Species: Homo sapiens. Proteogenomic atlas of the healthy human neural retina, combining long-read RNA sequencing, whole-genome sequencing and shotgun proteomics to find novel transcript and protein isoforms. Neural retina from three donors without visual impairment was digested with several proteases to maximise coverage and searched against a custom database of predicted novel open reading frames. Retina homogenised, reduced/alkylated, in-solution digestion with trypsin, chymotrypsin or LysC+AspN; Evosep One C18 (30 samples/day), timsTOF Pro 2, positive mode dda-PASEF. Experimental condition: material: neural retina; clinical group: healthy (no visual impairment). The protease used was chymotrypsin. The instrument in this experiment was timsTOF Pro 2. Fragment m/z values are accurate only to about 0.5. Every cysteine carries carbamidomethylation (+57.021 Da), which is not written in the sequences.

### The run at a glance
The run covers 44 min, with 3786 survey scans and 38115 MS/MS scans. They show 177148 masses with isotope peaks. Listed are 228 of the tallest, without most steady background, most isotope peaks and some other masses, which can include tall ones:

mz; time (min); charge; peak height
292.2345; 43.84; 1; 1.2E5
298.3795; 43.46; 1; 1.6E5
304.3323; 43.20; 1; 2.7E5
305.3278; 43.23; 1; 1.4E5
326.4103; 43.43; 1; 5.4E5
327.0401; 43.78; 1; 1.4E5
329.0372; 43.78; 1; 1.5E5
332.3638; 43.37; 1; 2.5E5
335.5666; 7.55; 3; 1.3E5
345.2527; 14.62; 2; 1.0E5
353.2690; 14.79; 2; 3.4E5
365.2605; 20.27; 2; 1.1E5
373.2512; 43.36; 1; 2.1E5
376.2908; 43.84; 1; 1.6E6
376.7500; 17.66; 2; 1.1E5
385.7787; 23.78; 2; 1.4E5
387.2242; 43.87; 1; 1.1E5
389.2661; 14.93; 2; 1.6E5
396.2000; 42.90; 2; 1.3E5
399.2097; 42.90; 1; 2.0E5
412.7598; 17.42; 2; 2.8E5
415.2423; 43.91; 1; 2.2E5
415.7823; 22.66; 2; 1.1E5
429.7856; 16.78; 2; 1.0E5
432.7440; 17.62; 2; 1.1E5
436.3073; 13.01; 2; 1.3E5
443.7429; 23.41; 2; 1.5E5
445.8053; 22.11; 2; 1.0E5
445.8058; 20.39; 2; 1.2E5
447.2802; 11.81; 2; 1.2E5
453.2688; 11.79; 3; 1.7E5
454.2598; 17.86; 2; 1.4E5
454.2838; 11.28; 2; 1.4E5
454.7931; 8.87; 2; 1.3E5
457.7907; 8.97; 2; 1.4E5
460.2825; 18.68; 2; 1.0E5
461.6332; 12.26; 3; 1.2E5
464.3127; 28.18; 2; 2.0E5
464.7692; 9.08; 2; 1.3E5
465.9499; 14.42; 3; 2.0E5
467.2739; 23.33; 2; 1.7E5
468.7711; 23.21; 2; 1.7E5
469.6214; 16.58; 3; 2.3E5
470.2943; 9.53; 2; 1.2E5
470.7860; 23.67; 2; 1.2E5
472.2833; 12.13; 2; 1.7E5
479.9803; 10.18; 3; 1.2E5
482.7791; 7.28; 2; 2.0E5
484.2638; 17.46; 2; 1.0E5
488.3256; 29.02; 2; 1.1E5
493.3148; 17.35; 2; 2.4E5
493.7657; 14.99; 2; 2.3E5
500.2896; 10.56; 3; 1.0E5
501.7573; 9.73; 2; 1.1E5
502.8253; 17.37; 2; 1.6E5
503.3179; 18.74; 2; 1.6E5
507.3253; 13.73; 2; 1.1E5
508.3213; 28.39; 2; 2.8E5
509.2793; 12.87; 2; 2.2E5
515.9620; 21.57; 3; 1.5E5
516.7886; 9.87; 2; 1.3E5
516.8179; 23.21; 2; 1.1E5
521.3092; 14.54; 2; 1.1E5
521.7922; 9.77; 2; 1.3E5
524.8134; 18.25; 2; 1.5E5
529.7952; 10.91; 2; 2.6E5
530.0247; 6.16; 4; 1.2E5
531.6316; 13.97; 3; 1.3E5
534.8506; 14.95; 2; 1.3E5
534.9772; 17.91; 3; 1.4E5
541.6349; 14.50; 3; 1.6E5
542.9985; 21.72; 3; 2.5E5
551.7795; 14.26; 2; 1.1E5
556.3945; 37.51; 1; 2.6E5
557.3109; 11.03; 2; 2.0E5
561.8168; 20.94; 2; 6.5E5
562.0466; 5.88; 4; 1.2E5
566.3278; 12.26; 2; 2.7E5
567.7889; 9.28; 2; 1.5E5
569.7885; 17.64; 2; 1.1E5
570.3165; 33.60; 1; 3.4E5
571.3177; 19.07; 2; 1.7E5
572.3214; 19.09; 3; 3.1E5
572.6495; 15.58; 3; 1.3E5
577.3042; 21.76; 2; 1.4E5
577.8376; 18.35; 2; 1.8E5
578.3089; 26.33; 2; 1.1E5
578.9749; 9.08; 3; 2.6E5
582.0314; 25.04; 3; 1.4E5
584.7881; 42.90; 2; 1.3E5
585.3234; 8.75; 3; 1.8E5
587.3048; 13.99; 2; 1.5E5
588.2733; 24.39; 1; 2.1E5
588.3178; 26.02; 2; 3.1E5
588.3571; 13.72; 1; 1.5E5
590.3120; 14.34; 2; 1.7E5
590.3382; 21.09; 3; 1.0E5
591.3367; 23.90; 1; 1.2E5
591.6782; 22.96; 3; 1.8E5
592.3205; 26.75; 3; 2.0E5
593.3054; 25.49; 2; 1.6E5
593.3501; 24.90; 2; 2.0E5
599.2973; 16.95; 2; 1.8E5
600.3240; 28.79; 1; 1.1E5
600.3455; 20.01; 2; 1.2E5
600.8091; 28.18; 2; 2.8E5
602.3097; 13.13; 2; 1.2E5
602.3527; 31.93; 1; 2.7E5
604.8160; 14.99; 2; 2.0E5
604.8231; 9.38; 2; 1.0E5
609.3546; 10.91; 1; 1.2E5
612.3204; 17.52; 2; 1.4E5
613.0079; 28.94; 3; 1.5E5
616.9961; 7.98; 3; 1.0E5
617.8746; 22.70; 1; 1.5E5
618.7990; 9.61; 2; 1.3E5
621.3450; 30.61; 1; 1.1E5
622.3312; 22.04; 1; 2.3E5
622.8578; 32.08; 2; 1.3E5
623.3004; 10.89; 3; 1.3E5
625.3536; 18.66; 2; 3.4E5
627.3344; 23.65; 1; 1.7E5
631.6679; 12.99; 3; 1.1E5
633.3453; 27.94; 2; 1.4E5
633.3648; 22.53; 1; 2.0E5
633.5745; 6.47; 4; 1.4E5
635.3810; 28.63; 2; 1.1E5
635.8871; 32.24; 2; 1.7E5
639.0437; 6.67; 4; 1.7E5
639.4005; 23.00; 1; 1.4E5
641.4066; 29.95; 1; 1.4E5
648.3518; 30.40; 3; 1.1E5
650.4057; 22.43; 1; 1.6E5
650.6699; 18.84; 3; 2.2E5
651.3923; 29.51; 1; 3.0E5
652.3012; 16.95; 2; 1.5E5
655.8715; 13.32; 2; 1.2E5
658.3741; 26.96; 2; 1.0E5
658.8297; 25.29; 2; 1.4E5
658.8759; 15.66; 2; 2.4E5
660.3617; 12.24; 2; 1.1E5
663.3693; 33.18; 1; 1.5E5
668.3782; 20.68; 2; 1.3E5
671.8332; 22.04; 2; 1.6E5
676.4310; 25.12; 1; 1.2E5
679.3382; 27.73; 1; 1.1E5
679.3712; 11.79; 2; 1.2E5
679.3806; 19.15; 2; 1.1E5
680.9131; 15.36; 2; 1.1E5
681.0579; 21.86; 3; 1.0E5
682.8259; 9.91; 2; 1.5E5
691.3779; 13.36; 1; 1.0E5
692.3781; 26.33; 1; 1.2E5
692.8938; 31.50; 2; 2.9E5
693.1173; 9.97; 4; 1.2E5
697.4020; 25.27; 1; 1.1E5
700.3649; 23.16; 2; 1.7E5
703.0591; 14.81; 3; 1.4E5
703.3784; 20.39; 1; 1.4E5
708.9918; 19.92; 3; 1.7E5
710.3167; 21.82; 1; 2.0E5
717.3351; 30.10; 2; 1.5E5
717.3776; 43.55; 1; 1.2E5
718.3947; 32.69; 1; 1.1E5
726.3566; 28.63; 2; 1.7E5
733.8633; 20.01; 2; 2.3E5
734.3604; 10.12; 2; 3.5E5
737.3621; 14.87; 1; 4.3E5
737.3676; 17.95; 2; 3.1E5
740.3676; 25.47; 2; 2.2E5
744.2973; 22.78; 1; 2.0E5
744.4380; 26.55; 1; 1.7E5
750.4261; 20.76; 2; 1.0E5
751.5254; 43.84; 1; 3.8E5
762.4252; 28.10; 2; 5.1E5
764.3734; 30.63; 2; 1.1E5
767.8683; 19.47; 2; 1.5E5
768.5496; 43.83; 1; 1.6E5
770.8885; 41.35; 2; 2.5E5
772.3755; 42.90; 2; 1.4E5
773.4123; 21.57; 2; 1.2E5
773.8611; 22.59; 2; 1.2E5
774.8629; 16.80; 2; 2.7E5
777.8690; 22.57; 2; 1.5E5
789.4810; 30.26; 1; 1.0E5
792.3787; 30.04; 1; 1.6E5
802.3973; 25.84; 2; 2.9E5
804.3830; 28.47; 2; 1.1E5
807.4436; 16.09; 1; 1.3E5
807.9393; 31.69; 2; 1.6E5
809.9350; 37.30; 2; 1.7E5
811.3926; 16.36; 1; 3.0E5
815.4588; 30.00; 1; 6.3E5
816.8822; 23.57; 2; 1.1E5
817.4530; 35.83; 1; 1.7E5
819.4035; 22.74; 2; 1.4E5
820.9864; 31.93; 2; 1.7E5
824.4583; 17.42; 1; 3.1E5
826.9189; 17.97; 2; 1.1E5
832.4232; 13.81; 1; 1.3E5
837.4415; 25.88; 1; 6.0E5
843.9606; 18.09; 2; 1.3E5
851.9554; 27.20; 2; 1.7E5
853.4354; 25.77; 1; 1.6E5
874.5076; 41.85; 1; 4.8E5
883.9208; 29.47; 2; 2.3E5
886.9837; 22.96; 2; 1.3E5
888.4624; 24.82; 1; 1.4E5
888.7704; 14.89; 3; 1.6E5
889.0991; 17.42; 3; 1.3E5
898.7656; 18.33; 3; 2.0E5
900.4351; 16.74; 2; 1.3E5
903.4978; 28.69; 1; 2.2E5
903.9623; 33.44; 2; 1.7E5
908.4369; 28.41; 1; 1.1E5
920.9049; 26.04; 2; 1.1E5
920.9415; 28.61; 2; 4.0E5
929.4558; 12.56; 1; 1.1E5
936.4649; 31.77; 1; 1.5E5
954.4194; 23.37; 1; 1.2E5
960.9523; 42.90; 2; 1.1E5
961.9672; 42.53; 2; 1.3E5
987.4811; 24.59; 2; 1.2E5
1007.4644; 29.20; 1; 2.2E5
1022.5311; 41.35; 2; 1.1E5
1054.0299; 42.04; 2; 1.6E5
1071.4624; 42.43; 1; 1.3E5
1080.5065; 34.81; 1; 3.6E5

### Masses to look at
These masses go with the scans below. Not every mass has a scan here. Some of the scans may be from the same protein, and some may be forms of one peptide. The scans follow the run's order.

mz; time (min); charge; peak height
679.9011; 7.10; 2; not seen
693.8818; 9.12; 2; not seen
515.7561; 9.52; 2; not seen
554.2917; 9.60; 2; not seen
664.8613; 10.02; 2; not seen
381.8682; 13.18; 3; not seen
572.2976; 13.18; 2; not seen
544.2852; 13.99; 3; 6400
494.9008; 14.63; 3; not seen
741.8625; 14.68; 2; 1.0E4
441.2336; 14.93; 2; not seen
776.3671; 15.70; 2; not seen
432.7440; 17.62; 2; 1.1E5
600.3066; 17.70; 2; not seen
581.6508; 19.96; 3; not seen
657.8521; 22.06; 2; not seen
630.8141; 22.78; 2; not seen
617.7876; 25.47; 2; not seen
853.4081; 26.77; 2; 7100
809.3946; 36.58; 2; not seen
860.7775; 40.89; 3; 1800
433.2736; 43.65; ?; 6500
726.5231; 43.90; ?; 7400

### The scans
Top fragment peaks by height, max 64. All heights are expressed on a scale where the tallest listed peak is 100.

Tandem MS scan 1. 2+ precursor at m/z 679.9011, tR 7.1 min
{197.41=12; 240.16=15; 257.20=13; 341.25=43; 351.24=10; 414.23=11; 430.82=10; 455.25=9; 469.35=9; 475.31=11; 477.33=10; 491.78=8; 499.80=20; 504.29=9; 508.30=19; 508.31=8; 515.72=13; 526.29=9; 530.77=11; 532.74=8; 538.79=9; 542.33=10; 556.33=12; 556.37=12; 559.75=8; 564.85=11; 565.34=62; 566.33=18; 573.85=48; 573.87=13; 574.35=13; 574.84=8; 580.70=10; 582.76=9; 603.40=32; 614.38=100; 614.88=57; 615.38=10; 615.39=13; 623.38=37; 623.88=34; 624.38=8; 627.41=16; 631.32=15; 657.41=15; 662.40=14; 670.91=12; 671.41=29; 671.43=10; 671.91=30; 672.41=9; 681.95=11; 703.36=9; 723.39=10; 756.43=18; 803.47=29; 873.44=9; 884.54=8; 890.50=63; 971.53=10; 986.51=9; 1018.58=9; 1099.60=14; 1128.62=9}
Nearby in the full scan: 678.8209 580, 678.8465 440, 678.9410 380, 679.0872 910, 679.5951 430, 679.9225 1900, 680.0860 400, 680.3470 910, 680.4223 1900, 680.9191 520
Peptide matches:
  LVQKSAEKSQKL (99%)
Fragment ions: 341.25 b3, 469.35 b4, 475.31 y4, 556.33 b5, 573.85 y10(2+), 603.40 y5, 614.38 b11(2+) or y11-H2O(2+), 623.38 y11(2+), 627.41 b6, 670.91 precursor-H2O(2+), 756.43 b7, 803.47 y7, 873.44 y8-NH3, 884.54 b8, 890.50 y8, 971.53 b9, 1018.58 y9, 1099.60 b10, 1128.62 y10-H2O

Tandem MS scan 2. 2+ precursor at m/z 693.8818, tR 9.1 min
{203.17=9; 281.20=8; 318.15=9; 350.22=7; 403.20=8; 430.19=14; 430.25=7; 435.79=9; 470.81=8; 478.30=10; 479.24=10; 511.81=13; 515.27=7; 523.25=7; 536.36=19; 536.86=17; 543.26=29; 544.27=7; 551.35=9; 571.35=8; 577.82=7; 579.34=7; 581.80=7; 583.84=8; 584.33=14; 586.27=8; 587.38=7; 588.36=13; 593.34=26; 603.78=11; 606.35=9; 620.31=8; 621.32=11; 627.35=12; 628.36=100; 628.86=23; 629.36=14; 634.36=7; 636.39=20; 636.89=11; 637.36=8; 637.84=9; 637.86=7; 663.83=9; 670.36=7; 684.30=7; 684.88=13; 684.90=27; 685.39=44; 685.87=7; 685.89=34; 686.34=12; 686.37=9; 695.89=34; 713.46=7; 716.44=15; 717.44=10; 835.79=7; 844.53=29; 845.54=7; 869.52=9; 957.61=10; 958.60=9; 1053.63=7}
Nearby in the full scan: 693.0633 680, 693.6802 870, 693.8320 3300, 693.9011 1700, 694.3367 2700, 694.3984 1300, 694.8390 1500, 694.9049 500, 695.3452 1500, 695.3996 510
Peptide matches:
  DAENIKKKQEAL (99%)
Fragment ions: 203.17 y2, 430.19 b4, 479.24 y8(2+), 515.27 a5, 536.36 y9(2+), 543.26 b5, 544.27 b5 13C, 571.35 y5-NH3, 588.36 y5, 628.36 b11(2+), 636.39 y11(2+), 684.90 precursor-H2O(2+), 716.44 y6, 844.53 y7, 845.54 y7 13C, 957.61 y8, 1053.63 y9-H2O

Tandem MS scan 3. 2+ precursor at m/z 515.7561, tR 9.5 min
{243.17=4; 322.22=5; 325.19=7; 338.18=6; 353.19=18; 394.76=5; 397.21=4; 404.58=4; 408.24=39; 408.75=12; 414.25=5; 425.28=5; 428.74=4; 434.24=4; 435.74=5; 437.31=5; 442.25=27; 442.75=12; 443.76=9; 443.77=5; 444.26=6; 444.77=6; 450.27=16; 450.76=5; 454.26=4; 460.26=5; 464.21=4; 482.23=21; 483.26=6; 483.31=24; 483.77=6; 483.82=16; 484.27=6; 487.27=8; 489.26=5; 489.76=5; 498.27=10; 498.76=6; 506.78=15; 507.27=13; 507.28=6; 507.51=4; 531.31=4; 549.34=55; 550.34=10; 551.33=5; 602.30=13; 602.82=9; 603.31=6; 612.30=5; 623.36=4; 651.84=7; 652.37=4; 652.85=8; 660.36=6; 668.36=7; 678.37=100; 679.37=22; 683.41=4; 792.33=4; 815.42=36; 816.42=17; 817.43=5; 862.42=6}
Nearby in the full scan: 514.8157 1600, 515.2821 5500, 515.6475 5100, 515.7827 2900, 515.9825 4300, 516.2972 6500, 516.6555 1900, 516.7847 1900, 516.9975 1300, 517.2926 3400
Peptide matches:
  GSAHEVQRF (99%)
Fragment ions: 322.22 y2, 325.19 a4, 353.19 b4, 408.24 y6(2+), 450.27 y3, 454.26 a5, 464.21 b5-H2O, 482.23 b5, 483.26 b5 13C, 487.27 y8(2+), 506.78 precursor-H2O(2+), 531.31 y4-H2O, 549.34 y4, 550.34 y4 13C, 660.36 y5-H2O, 678.37 y5, 679.37 y5 13C, 815.42 y6, 816.42 y6 13C

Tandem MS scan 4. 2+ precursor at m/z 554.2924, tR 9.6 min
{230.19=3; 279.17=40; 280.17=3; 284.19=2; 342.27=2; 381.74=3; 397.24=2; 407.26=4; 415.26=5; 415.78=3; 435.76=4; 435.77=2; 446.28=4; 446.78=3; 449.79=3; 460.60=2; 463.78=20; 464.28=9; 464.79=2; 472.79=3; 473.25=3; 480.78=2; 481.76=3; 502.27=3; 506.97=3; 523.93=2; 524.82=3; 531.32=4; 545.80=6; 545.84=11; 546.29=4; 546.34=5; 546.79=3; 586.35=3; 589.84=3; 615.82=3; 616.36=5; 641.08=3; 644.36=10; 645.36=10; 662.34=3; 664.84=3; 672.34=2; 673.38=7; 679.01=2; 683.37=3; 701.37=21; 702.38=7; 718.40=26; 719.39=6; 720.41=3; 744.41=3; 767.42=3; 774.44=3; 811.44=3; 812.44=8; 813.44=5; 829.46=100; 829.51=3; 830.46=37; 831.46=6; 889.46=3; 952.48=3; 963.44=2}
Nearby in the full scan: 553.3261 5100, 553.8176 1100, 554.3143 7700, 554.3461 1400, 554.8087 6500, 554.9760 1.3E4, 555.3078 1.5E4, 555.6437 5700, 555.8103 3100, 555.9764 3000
Peptide matches:
  RALSSEGKPY (95%)
Fragment ions: 279.17 y2, 407.26 y3, 446.28 y4-H2O, 463.78 b9(2+), 464.28 y4, 616.36 a6, 644.36 b6, 662.34 y6-H2O, 673.38 a7, 683.37 b7-H2O, 701.37 b7, 702.38 b7 13C, 767.42 y7, 811.44 b8-H2O, 812.44 b8-NH3, 813.44 b8-NH3 13C, 829.46 b8

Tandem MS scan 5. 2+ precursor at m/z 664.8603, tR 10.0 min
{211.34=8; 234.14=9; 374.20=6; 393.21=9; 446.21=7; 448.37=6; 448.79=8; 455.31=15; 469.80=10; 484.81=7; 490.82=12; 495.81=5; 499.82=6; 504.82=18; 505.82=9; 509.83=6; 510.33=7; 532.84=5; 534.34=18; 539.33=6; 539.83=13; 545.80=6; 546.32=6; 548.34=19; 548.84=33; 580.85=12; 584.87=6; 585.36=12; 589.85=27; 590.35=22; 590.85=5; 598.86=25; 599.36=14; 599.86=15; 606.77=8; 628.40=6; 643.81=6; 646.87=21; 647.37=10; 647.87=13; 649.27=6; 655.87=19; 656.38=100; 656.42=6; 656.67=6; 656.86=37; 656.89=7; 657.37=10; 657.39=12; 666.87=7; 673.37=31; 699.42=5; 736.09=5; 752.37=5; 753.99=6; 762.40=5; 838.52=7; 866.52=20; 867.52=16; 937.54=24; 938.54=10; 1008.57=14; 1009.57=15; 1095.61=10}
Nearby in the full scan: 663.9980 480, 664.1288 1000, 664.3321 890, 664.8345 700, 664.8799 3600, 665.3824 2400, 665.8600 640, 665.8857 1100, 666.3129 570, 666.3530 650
Peptide matches:
  IREKEPIAASTN (99%)
Fragment ions: 234.14 y2, 374.20 y4-H2O, 446.21 y5-NH3, 504.82 b9(2+), 510.33 b4-NH3, 548.34 b10(2+), 598.86 b11(2+), 628.40 a5, 655.87 precursor-H2O(2+), 673.37 y7, 838.52 a7, 866.52 b7, 937.54 b8, 938.54 b8 13C, 1008.57 b9, 1095.61 b10

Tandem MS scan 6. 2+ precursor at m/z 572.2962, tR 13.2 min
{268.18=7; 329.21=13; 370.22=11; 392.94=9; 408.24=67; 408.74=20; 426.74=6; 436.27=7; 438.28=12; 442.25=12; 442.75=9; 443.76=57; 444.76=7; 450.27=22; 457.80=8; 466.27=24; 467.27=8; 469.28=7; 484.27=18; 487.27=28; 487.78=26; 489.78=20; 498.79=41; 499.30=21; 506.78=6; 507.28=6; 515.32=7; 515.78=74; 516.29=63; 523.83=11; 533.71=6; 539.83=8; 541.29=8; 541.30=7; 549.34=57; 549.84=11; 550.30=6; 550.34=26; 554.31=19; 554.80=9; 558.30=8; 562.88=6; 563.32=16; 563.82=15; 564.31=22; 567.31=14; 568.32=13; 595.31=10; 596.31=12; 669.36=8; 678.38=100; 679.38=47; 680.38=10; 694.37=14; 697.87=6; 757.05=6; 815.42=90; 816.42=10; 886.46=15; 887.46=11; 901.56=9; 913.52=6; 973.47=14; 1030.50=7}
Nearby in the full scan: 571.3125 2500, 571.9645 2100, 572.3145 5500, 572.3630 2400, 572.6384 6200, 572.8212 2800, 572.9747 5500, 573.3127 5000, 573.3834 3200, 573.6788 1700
Relative to scan 3, this peptide measures about 113.08 Da heavier. Recurring here: scan 3's y3, y4, y5, y6, y6(2+) and y8(2+). Shifted by that mass: that scan's b4 to 466.27 (b5 here), b5 to 595.31 (b6 here).
Peptide matches:
  LGSAHEVQRF (99%)
Fragment ions: 329.21 b4, 408.24 y6(2+), 438.28 a5, 443.76 y7(2+), 450.27 y3, 466.27 b5, 467.27 b5 13C, 487.27 y8(2+), 489.78 b9(2+), 506.78 y9-H2O(2+), 515.78 y9(2+), 549.34 y4, 563.32 precursor-H2O(2+), 567.31 a6, 595.31 b6, 678.38 y5, 679.38 y5 13C, 694.37 b7, 815.42 y6, 816.42 y6 13C, 886.46 y7, 887.46 y7 13C, 973.47 y8, 1030.50 y9

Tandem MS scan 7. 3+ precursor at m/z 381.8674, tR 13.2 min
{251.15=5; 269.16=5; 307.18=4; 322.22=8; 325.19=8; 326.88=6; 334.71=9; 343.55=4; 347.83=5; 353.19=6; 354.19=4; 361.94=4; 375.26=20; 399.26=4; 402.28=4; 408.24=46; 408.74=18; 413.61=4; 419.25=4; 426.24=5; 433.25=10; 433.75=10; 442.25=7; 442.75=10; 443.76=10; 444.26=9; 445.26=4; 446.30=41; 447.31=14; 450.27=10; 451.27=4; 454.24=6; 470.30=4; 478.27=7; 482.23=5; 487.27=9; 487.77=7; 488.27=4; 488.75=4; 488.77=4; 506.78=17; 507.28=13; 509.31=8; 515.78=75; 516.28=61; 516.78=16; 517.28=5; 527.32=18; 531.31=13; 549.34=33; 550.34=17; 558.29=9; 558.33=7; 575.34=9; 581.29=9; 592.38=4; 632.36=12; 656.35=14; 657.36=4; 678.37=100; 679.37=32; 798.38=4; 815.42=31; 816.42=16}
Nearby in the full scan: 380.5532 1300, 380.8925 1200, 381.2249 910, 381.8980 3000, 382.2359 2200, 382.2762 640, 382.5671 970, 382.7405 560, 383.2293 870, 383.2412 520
Same neutral mass as scan 6, at another charge and at about the same time. The peaks in common include that scan's y3, y4, y5, y6, y6(2+), y8(2+) and y9(2+).
Peptide matches:
  LGSAHEVQRF (99%)
Fragment ions: 322.22 y2, 347.83 b7(2+), 408.24 y6(2+), 433.25 y3-NH3, 450.27 y3, 451.27 y3 13C, 487.27 y8(2+), 515.78 y9(2+), 531.31 y4-H2O, 549.34 y4, 678.37 y5, 679.37 y5 13C, 815.42 y6, 816.42 y6 13C

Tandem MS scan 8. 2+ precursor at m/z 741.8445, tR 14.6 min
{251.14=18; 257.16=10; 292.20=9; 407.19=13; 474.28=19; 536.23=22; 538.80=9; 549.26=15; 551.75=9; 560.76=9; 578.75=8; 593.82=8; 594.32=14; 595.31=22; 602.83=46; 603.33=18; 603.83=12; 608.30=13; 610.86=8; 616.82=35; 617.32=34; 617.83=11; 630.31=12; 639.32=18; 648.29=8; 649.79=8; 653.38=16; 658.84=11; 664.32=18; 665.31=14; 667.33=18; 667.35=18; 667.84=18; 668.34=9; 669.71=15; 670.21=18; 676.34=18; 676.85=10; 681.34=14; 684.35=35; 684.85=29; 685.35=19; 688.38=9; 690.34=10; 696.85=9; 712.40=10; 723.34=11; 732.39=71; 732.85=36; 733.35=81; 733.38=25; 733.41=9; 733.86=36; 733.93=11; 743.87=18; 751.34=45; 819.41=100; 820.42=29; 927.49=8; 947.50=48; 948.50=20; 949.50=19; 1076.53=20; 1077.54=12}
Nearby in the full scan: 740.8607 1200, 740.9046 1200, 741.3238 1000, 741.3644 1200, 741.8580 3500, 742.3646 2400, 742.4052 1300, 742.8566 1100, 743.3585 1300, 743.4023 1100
Peptide matches:
  DYQEKSPREVTM (99%)
Fragment ions: 251.14 y2 or a2, 407.19 b3, 474.28 y8(2+), 536.23 b4, 538.80 y9(2+), 602.83 y10(2+), 616.82 b10(2+), 664.32 b5, 684.35 y11(2+), 723.34 a6, 732.39 y6, 732.85 precursor-H2O(2+), 751.34 b6, 819.41 y7, 820.42 y7 13C, 947.50 y8, 948.50 y8 13C, 1076.53 y9, 1077.54 y9 13C

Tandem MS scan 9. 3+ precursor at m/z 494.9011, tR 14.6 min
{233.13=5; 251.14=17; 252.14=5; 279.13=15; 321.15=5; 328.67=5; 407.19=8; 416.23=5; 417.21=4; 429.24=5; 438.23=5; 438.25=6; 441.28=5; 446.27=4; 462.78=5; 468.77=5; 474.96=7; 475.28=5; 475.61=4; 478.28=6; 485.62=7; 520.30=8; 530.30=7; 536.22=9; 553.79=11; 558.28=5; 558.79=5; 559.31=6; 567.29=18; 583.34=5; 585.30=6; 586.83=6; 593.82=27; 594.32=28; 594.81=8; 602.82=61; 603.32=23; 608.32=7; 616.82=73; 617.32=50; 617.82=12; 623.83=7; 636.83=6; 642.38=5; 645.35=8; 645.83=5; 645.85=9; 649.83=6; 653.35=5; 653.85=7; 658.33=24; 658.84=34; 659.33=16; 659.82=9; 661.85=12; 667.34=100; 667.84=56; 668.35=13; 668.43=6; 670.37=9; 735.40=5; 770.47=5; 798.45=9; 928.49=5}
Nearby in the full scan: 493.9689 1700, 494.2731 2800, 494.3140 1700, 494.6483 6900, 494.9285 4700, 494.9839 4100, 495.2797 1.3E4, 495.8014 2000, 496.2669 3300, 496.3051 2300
Same neutral mass as scan 8, at another charge and at about the same time. The peaks in common include scan 8's b3, b4, b10(2+) and y10(2+).
Peptide matches:
  DYQEKSPREVTM (99%)
Fragment ions: 233.13 y2-H2O, 251.14 y2, 279.13 b2, 407.19 b3, 536.22 b4, 567.29 b9(2+), 593.82 y10-H2O(2+), 602.82 y10(2+), 616.82 b10(2+), 658.33 b11-H2O(2+), 667.34 b11(2+)

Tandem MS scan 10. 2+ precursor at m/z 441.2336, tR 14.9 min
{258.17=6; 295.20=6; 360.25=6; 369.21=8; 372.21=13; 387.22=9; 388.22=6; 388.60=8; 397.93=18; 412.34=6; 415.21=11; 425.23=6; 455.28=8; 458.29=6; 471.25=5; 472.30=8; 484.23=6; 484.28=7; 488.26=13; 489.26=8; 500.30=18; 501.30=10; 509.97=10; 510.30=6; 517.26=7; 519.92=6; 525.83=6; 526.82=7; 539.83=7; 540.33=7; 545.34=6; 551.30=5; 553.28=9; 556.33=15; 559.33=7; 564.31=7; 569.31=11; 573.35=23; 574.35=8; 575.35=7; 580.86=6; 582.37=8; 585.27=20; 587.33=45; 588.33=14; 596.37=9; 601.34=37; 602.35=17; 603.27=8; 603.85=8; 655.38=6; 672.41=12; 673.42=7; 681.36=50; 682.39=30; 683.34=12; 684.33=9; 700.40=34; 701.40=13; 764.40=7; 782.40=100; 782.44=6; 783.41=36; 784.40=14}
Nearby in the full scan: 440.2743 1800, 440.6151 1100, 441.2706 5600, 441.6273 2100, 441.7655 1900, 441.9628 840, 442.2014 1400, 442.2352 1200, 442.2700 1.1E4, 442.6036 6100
Peptide matches:
  VTKEELY (99%)
Fragment ions: 295.20 y2, 458.29 b4, 553.28 y4, 559.33 a5, 569.31 b5-H2O, 587.33 b5, 588.33 b5 13C, 672.41 a6, 681.36 y5, 700.40 b6, 701.40 b6 13C, 764.40 y6-H2O, 782.40 y6

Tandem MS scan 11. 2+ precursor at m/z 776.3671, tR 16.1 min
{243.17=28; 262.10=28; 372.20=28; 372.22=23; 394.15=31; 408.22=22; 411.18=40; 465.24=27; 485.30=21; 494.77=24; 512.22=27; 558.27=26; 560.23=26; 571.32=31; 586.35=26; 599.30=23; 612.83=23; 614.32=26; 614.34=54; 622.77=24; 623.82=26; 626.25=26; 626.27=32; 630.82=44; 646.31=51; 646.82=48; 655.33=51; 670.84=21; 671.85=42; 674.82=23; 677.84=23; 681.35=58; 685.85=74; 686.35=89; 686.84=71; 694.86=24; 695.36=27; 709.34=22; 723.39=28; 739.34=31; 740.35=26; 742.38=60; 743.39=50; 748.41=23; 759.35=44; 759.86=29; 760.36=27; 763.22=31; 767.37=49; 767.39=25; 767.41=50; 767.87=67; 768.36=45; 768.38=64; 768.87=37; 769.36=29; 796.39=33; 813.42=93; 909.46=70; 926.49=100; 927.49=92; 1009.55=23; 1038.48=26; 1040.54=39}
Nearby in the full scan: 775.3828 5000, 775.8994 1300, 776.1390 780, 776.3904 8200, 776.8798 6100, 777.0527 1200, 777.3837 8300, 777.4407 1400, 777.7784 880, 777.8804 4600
Peptide matches:
  IEEKNQALNTDNY (99%)
Fragment ions: 243.17 b2, 372.20 b3, 411.18 y3, 512.22 y4, 586.35 a5, 614.34 b5, 626.27 y5, 655.33 y11(2+), 739.34 y6, 742.38 b6, 767.41 precursor-H2O(2+), 813.42 b7, 926.49 b8, 1040.54 b9

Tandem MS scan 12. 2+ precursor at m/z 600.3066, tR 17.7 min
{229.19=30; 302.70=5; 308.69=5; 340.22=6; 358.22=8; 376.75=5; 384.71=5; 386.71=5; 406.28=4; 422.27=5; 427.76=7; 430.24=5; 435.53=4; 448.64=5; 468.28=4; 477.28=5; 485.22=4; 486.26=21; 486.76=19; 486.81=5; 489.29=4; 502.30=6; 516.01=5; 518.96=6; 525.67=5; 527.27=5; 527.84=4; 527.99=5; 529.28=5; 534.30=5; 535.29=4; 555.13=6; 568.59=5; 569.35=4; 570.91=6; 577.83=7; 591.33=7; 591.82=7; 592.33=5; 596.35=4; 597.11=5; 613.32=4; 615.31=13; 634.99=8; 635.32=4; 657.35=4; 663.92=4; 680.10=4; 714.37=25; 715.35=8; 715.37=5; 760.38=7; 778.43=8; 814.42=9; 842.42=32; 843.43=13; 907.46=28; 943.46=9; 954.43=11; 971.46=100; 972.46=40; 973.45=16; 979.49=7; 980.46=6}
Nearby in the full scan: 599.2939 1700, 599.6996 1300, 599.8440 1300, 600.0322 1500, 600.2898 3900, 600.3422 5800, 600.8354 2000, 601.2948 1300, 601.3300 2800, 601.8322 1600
Peptide matches:
  KGQGPM(+15.99)VQEPL (90%)
  EVEKQIEDPL (5%)
Different peptides fit this precursor.
Fragment ions, taking the likeliest candidate: 229.19 y2, 340.22 y3-H2O, 358.22 y3, 486.26 y4, 615.31 b6, 714.37 b7, 814.42 a8, 842.42 b8, 843.43 b8 13C, 943.46 a9, 954.43 b9-NH3, 971.46 b9, 972.46 b9 13C

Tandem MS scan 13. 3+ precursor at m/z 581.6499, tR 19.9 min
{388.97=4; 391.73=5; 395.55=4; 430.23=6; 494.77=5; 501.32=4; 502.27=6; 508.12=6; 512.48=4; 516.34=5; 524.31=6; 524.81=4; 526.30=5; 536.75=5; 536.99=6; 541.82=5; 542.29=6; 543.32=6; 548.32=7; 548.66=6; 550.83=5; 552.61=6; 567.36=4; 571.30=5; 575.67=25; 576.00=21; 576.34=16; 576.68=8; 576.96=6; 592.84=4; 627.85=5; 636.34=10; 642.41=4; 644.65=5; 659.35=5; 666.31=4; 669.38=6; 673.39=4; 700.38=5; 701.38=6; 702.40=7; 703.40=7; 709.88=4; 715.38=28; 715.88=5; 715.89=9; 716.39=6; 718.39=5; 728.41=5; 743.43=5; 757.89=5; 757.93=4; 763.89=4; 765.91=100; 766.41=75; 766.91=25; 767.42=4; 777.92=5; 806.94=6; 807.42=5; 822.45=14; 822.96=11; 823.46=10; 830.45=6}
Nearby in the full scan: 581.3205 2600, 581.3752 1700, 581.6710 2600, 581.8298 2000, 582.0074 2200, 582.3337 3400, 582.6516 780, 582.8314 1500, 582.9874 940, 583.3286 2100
Peptide matches:
  VLTGDRISAQDAKQAGL (99%)
Fragment ions: 516.34 y5, 575.67 precursor-H2O(3+), 642.41 b6, 702.40 y7, 715.38 y14(2+), 765.91 y15(2+), 822.45 y16(2+), 830.45 y8

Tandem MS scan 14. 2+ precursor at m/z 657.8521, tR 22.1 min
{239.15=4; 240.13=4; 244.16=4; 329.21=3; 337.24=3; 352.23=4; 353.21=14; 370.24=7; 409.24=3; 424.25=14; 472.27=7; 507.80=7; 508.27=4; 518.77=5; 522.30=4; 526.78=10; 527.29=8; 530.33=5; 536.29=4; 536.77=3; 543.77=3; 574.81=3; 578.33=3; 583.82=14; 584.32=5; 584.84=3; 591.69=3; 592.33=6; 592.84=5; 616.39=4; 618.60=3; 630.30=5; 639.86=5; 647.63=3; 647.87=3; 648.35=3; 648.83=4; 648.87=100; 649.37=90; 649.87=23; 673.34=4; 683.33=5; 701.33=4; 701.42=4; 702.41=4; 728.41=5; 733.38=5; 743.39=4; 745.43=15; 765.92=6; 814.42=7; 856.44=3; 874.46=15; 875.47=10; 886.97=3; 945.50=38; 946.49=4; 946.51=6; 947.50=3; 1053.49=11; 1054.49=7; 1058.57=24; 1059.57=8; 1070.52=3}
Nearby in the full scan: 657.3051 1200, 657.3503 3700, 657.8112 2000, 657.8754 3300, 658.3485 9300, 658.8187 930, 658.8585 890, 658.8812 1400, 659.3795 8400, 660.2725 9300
Peptide matches:
  QQLAEERSQLL (99%)
Fragment ions: 239.15 b2-H2O, 240.13 b2-NH3, 352.23 b3-H2O, 353.21 b3-NH3, 370.24 b3, 424.25 b4-NH3, 526.78 b9-H2O(2+), 616.39 y5, 648.87 precursor-H2O(2+), 728.41 y6-NH3, 745.43 y6, 856.44 y7-H2O, 874.46 y7, 875.47 y7 13C, 945.50 y8, 946.49 y8 13C, 1053.49 b9-NH3, 1054.49 b9-NH3 13C, 1058.57 y9, 1059.57 y9 13C, 1070.52 b9

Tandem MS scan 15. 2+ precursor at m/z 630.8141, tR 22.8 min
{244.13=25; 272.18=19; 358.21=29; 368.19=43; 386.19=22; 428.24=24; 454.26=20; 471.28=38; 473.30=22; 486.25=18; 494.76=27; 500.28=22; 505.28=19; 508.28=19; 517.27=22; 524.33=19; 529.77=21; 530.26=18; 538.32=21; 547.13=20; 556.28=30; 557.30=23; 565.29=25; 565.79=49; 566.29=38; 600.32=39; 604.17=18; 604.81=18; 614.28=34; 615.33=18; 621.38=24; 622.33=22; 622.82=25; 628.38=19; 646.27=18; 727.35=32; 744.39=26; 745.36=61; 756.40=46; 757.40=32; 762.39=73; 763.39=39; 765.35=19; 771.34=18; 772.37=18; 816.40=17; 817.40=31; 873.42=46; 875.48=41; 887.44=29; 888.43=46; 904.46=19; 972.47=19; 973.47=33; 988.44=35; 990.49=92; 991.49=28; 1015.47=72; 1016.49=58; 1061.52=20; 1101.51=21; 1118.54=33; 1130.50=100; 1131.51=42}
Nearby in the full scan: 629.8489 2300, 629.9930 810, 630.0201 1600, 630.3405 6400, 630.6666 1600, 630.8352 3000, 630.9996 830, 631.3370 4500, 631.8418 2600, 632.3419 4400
Peptide matches:
  AAGADIKEMQNL (99%)
Fragment ions: 358.21 a5, 368.19 b5-H2O, 386.19 b5, 505.28 y4, 508.28 b10(2+), 565.29 b11(2+), 744.39 y6-H2O, 756.40 b8, 762.39 y6, 763.39 y6 13C, 875.48 y7, 887.44 b9, 972.47 y8-H2O, 990.49 y8, 991.49 y8 13C, 1015.47 b10, 1016.49 b10 13C, 1061.52 y9, 1101.51 y10-NH3 or a11, 1118.54 y10

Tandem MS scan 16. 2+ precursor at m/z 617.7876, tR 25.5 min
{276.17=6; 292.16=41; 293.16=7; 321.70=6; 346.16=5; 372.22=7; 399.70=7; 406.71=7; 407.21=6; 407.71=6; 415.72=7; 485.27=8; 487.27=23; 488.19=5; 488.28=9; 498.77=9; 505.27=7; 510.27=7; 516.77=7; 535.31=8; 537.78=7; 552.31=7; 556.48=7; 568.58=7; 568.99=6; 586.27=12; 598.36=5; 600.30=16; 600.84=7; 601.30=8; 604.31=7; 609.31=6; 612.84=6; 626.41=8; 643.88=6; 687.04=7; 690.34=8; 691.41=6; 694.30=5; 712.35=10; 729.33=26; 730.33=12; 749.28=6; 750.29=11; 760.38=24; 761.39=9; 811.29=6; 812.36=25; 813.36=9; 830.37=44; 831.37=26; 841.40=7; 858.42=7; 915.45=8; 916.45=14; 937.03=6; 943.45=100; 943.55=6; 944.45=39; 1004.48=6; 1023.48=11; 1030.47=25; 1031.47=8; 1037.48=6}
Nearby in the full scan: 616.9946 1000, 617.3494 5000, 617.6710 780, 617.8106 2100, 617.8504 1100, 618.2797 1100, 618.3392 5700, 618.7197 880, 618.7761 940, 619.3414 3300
Peptide matches:
  NRDVDETISW (99%)
Fragment ions: 292.16 y2, 485.27 b4, 600.30 b5, 712.35 b6-NH3, 729.33 b6, 730.33 b6 13C, 750.29 y6, 812.36 b7-H2O, 830.37 b7, 915.45 a8, 943.45 b8, 1030.47 b9, 1031.47 b9 13C

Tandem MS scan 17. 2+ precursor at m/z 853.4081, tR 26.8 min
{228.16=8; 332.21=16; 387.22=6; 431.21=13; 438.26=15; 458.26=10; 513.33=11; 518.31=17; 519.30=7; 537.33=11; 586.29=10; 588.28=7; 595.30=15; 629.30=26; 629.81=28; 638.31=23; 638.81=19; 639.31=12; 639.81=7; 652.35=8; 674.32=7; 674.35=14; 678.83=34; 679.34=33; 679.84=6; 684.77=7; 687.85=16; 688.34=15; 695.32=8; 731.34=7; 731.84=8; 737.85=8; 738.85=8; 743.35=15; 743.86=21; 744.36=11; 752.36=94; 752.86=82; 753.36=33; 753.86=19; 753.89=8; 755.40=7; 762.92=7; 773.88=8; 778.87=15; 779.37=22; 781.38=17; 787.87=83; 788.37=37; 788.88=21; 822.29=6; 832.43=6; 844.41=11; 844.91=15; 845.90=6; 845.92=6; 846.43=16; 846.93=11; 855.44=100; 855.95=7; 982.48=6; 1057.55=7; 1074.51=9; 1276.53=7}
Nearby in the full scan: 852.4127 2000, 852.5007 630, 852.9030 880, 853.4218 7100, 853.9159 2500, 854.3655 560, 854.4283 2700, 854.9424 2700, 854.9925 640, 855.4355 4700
Peptide matches:
  LNTEDKGDSLDSVEAL (95%)
Fragment ions: 228.16 b2, 332.21 y3, 431.21 y4, 458.26 b4, 518.31 y5, 519.30 y5 13C, 537.33 b10(2+), 638.31 b12(2+), 687.85 b13(2+), 752.36 b14(2+), 787.87 b15(2+) or y15-H2O(2+), 844.41 precursor-H2O(2+), 855.44 b8-H2O

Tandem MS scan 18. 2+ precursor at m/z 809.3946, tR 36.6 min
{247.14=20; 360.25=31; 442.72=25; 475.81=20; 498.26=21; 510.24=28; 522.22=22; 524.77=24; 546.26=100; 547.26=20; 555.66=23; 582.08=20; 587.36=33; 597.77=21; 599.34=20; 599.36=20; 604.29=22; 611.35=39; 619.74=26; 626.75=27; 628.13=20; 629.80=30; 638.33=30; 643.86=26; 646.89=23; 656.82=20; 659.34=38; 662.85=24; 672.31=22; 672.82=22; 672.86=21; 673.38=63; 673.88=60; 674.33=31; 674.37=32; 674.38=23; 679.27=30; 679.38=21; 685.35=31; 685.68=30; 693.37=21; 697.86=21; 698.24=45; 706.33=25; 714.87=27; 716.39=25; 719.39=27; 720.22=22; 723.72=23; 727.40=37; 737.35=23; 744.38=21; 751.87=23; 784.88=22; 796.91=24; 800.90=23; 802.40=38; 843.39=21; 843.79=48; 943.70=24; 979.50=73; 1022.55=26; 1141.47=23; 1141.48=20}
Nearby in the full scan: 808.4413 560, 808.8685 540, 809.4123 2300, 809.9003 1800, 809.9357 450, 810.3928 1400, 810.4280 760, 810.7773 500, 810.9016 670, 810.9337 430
Peptide matches:
  TSEEVGADLEQVEVL (90%)
Fragment ions: 360.25 y3, 546.26 b5, 547.26 b5 13C, 587.36 y5, 716.39 y6, 1141.47 b11-H2O

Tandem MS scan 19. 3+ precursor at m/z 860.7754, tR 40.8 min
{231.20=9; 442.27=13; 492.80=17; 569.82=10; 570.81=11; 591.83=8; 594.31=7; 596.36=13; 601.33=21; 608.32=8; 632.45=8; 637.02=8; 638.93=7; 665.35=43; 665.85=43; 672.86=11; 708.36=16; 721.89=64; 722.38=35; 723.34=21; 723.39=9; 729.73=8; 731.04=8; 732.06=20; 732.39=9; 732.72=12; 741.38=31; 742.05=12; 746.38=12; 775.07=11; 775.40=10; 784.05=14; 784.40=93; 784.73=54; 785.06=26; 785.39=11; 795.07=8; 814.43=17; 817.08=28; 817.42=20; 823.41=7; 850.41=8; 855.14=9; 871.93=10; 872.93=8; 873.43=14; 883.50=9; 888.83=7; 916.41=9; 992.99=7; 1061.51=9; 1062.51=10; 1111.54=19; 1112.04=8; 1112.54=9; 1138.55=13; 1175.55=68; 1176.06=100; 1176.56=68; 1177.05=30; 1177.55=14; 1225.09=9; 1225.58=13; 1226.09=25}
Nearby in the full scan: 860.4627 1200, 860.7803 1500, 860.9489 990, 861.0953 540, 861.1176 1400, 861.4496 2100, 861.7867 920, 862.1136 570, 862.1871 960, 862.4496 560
Peptide matches:
  INDKEAIVTSEELGQDLEHVEVL (99%)
Fragment ions: 231.20 y2, 492.80 b9(2+), 569.82 y10(2+), 591.83 b11-H2O(2+), 596.36 y5, 665.35 b12(2+), 721.89 b13(2+), 741.38 b20(3+) or b14-H2O(2+), 784.40 b7, 814.43 b15(2+), 823.41 y22(3+), 855.14 precursor-H2O(3+), 871.93 b16(2+), 883.50 b8, 992.99 b18(2+), 1061.51 b19(2+), 1138.55 y10, 1176.06 b21(2+), 1225.09 b22(2+) or y22-H2O(2+)

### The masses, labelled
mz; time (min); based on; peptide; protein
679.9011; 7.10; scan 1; LVQKSAEKSQKL; SPTAN1
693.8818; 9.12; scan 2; DAENIKKKQEAL; SPTAN1
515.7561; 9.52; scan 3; GSAHEVQRF; SPTAN1
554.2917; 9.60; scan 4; RALSSEGKPY; SPTAN1
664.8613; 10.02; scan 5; IREKEPIAASTN; SPTAN1
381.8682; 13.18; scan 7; LGSAHEVQRF; SPTAN1
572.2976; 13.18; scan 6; LGSAHEVQRF; SPTAN1
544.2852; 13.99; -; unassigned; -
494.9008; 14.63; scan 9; DYQEKSPREVTM; SPTAN1
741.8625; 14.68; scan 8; DYQEKSPREVTM; SPTAN1
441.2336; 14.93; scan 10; VTKEELY; SPTAN1
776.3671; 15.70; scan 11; IEEKNQALNTDNY; SPTAN1
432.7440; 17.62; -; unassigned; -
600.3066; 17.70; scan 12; KGQGPM(+15.99)VQEPL; -
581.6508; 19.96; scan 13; VLTGDRISAQDAKQAGL; ECHS1
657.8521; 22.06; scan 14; QQLAEERSQLL; SPTAN1
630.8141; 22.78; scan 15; AAGADIKEMQNL; ECHS1
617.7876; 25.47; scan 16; NRDVDETISW; SPTAN1
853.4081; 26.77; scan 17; LNTEDKGDSLDSVEAL; SPTAN1
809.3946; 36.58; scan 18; TSEEVGADLEQVEVL; SPTAN1
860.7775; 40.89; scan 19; INDKEAIVTSEELGQDLEHVEVL; SPTAN1
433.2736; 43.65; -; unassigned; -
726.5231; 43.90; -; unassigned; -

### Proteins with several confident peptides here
- Scans 1, 2, 3, 4, 5, 6, 7, 8, 9, 10, 11, 14, 16, 17, 18 and 19: 14 peptides of Spectrin alpha chain, non-erythrocytic 1 (SPTAN1, Q13813). These scans cover residues 165-187, 261-270, 751-762, 800-811, 977-988, 1115-1129, 1219-1238, 1249-1261, 1468-1483, 1643-1654 and 2414-2430 of its 2472 residues.
- Scans 13 and 15: 2 peptides of Enoyl-CoA hydratase, mitochondrial (ECHS1, P30084). These scans cover residues 95-106 and 192-208 of its 290 residues.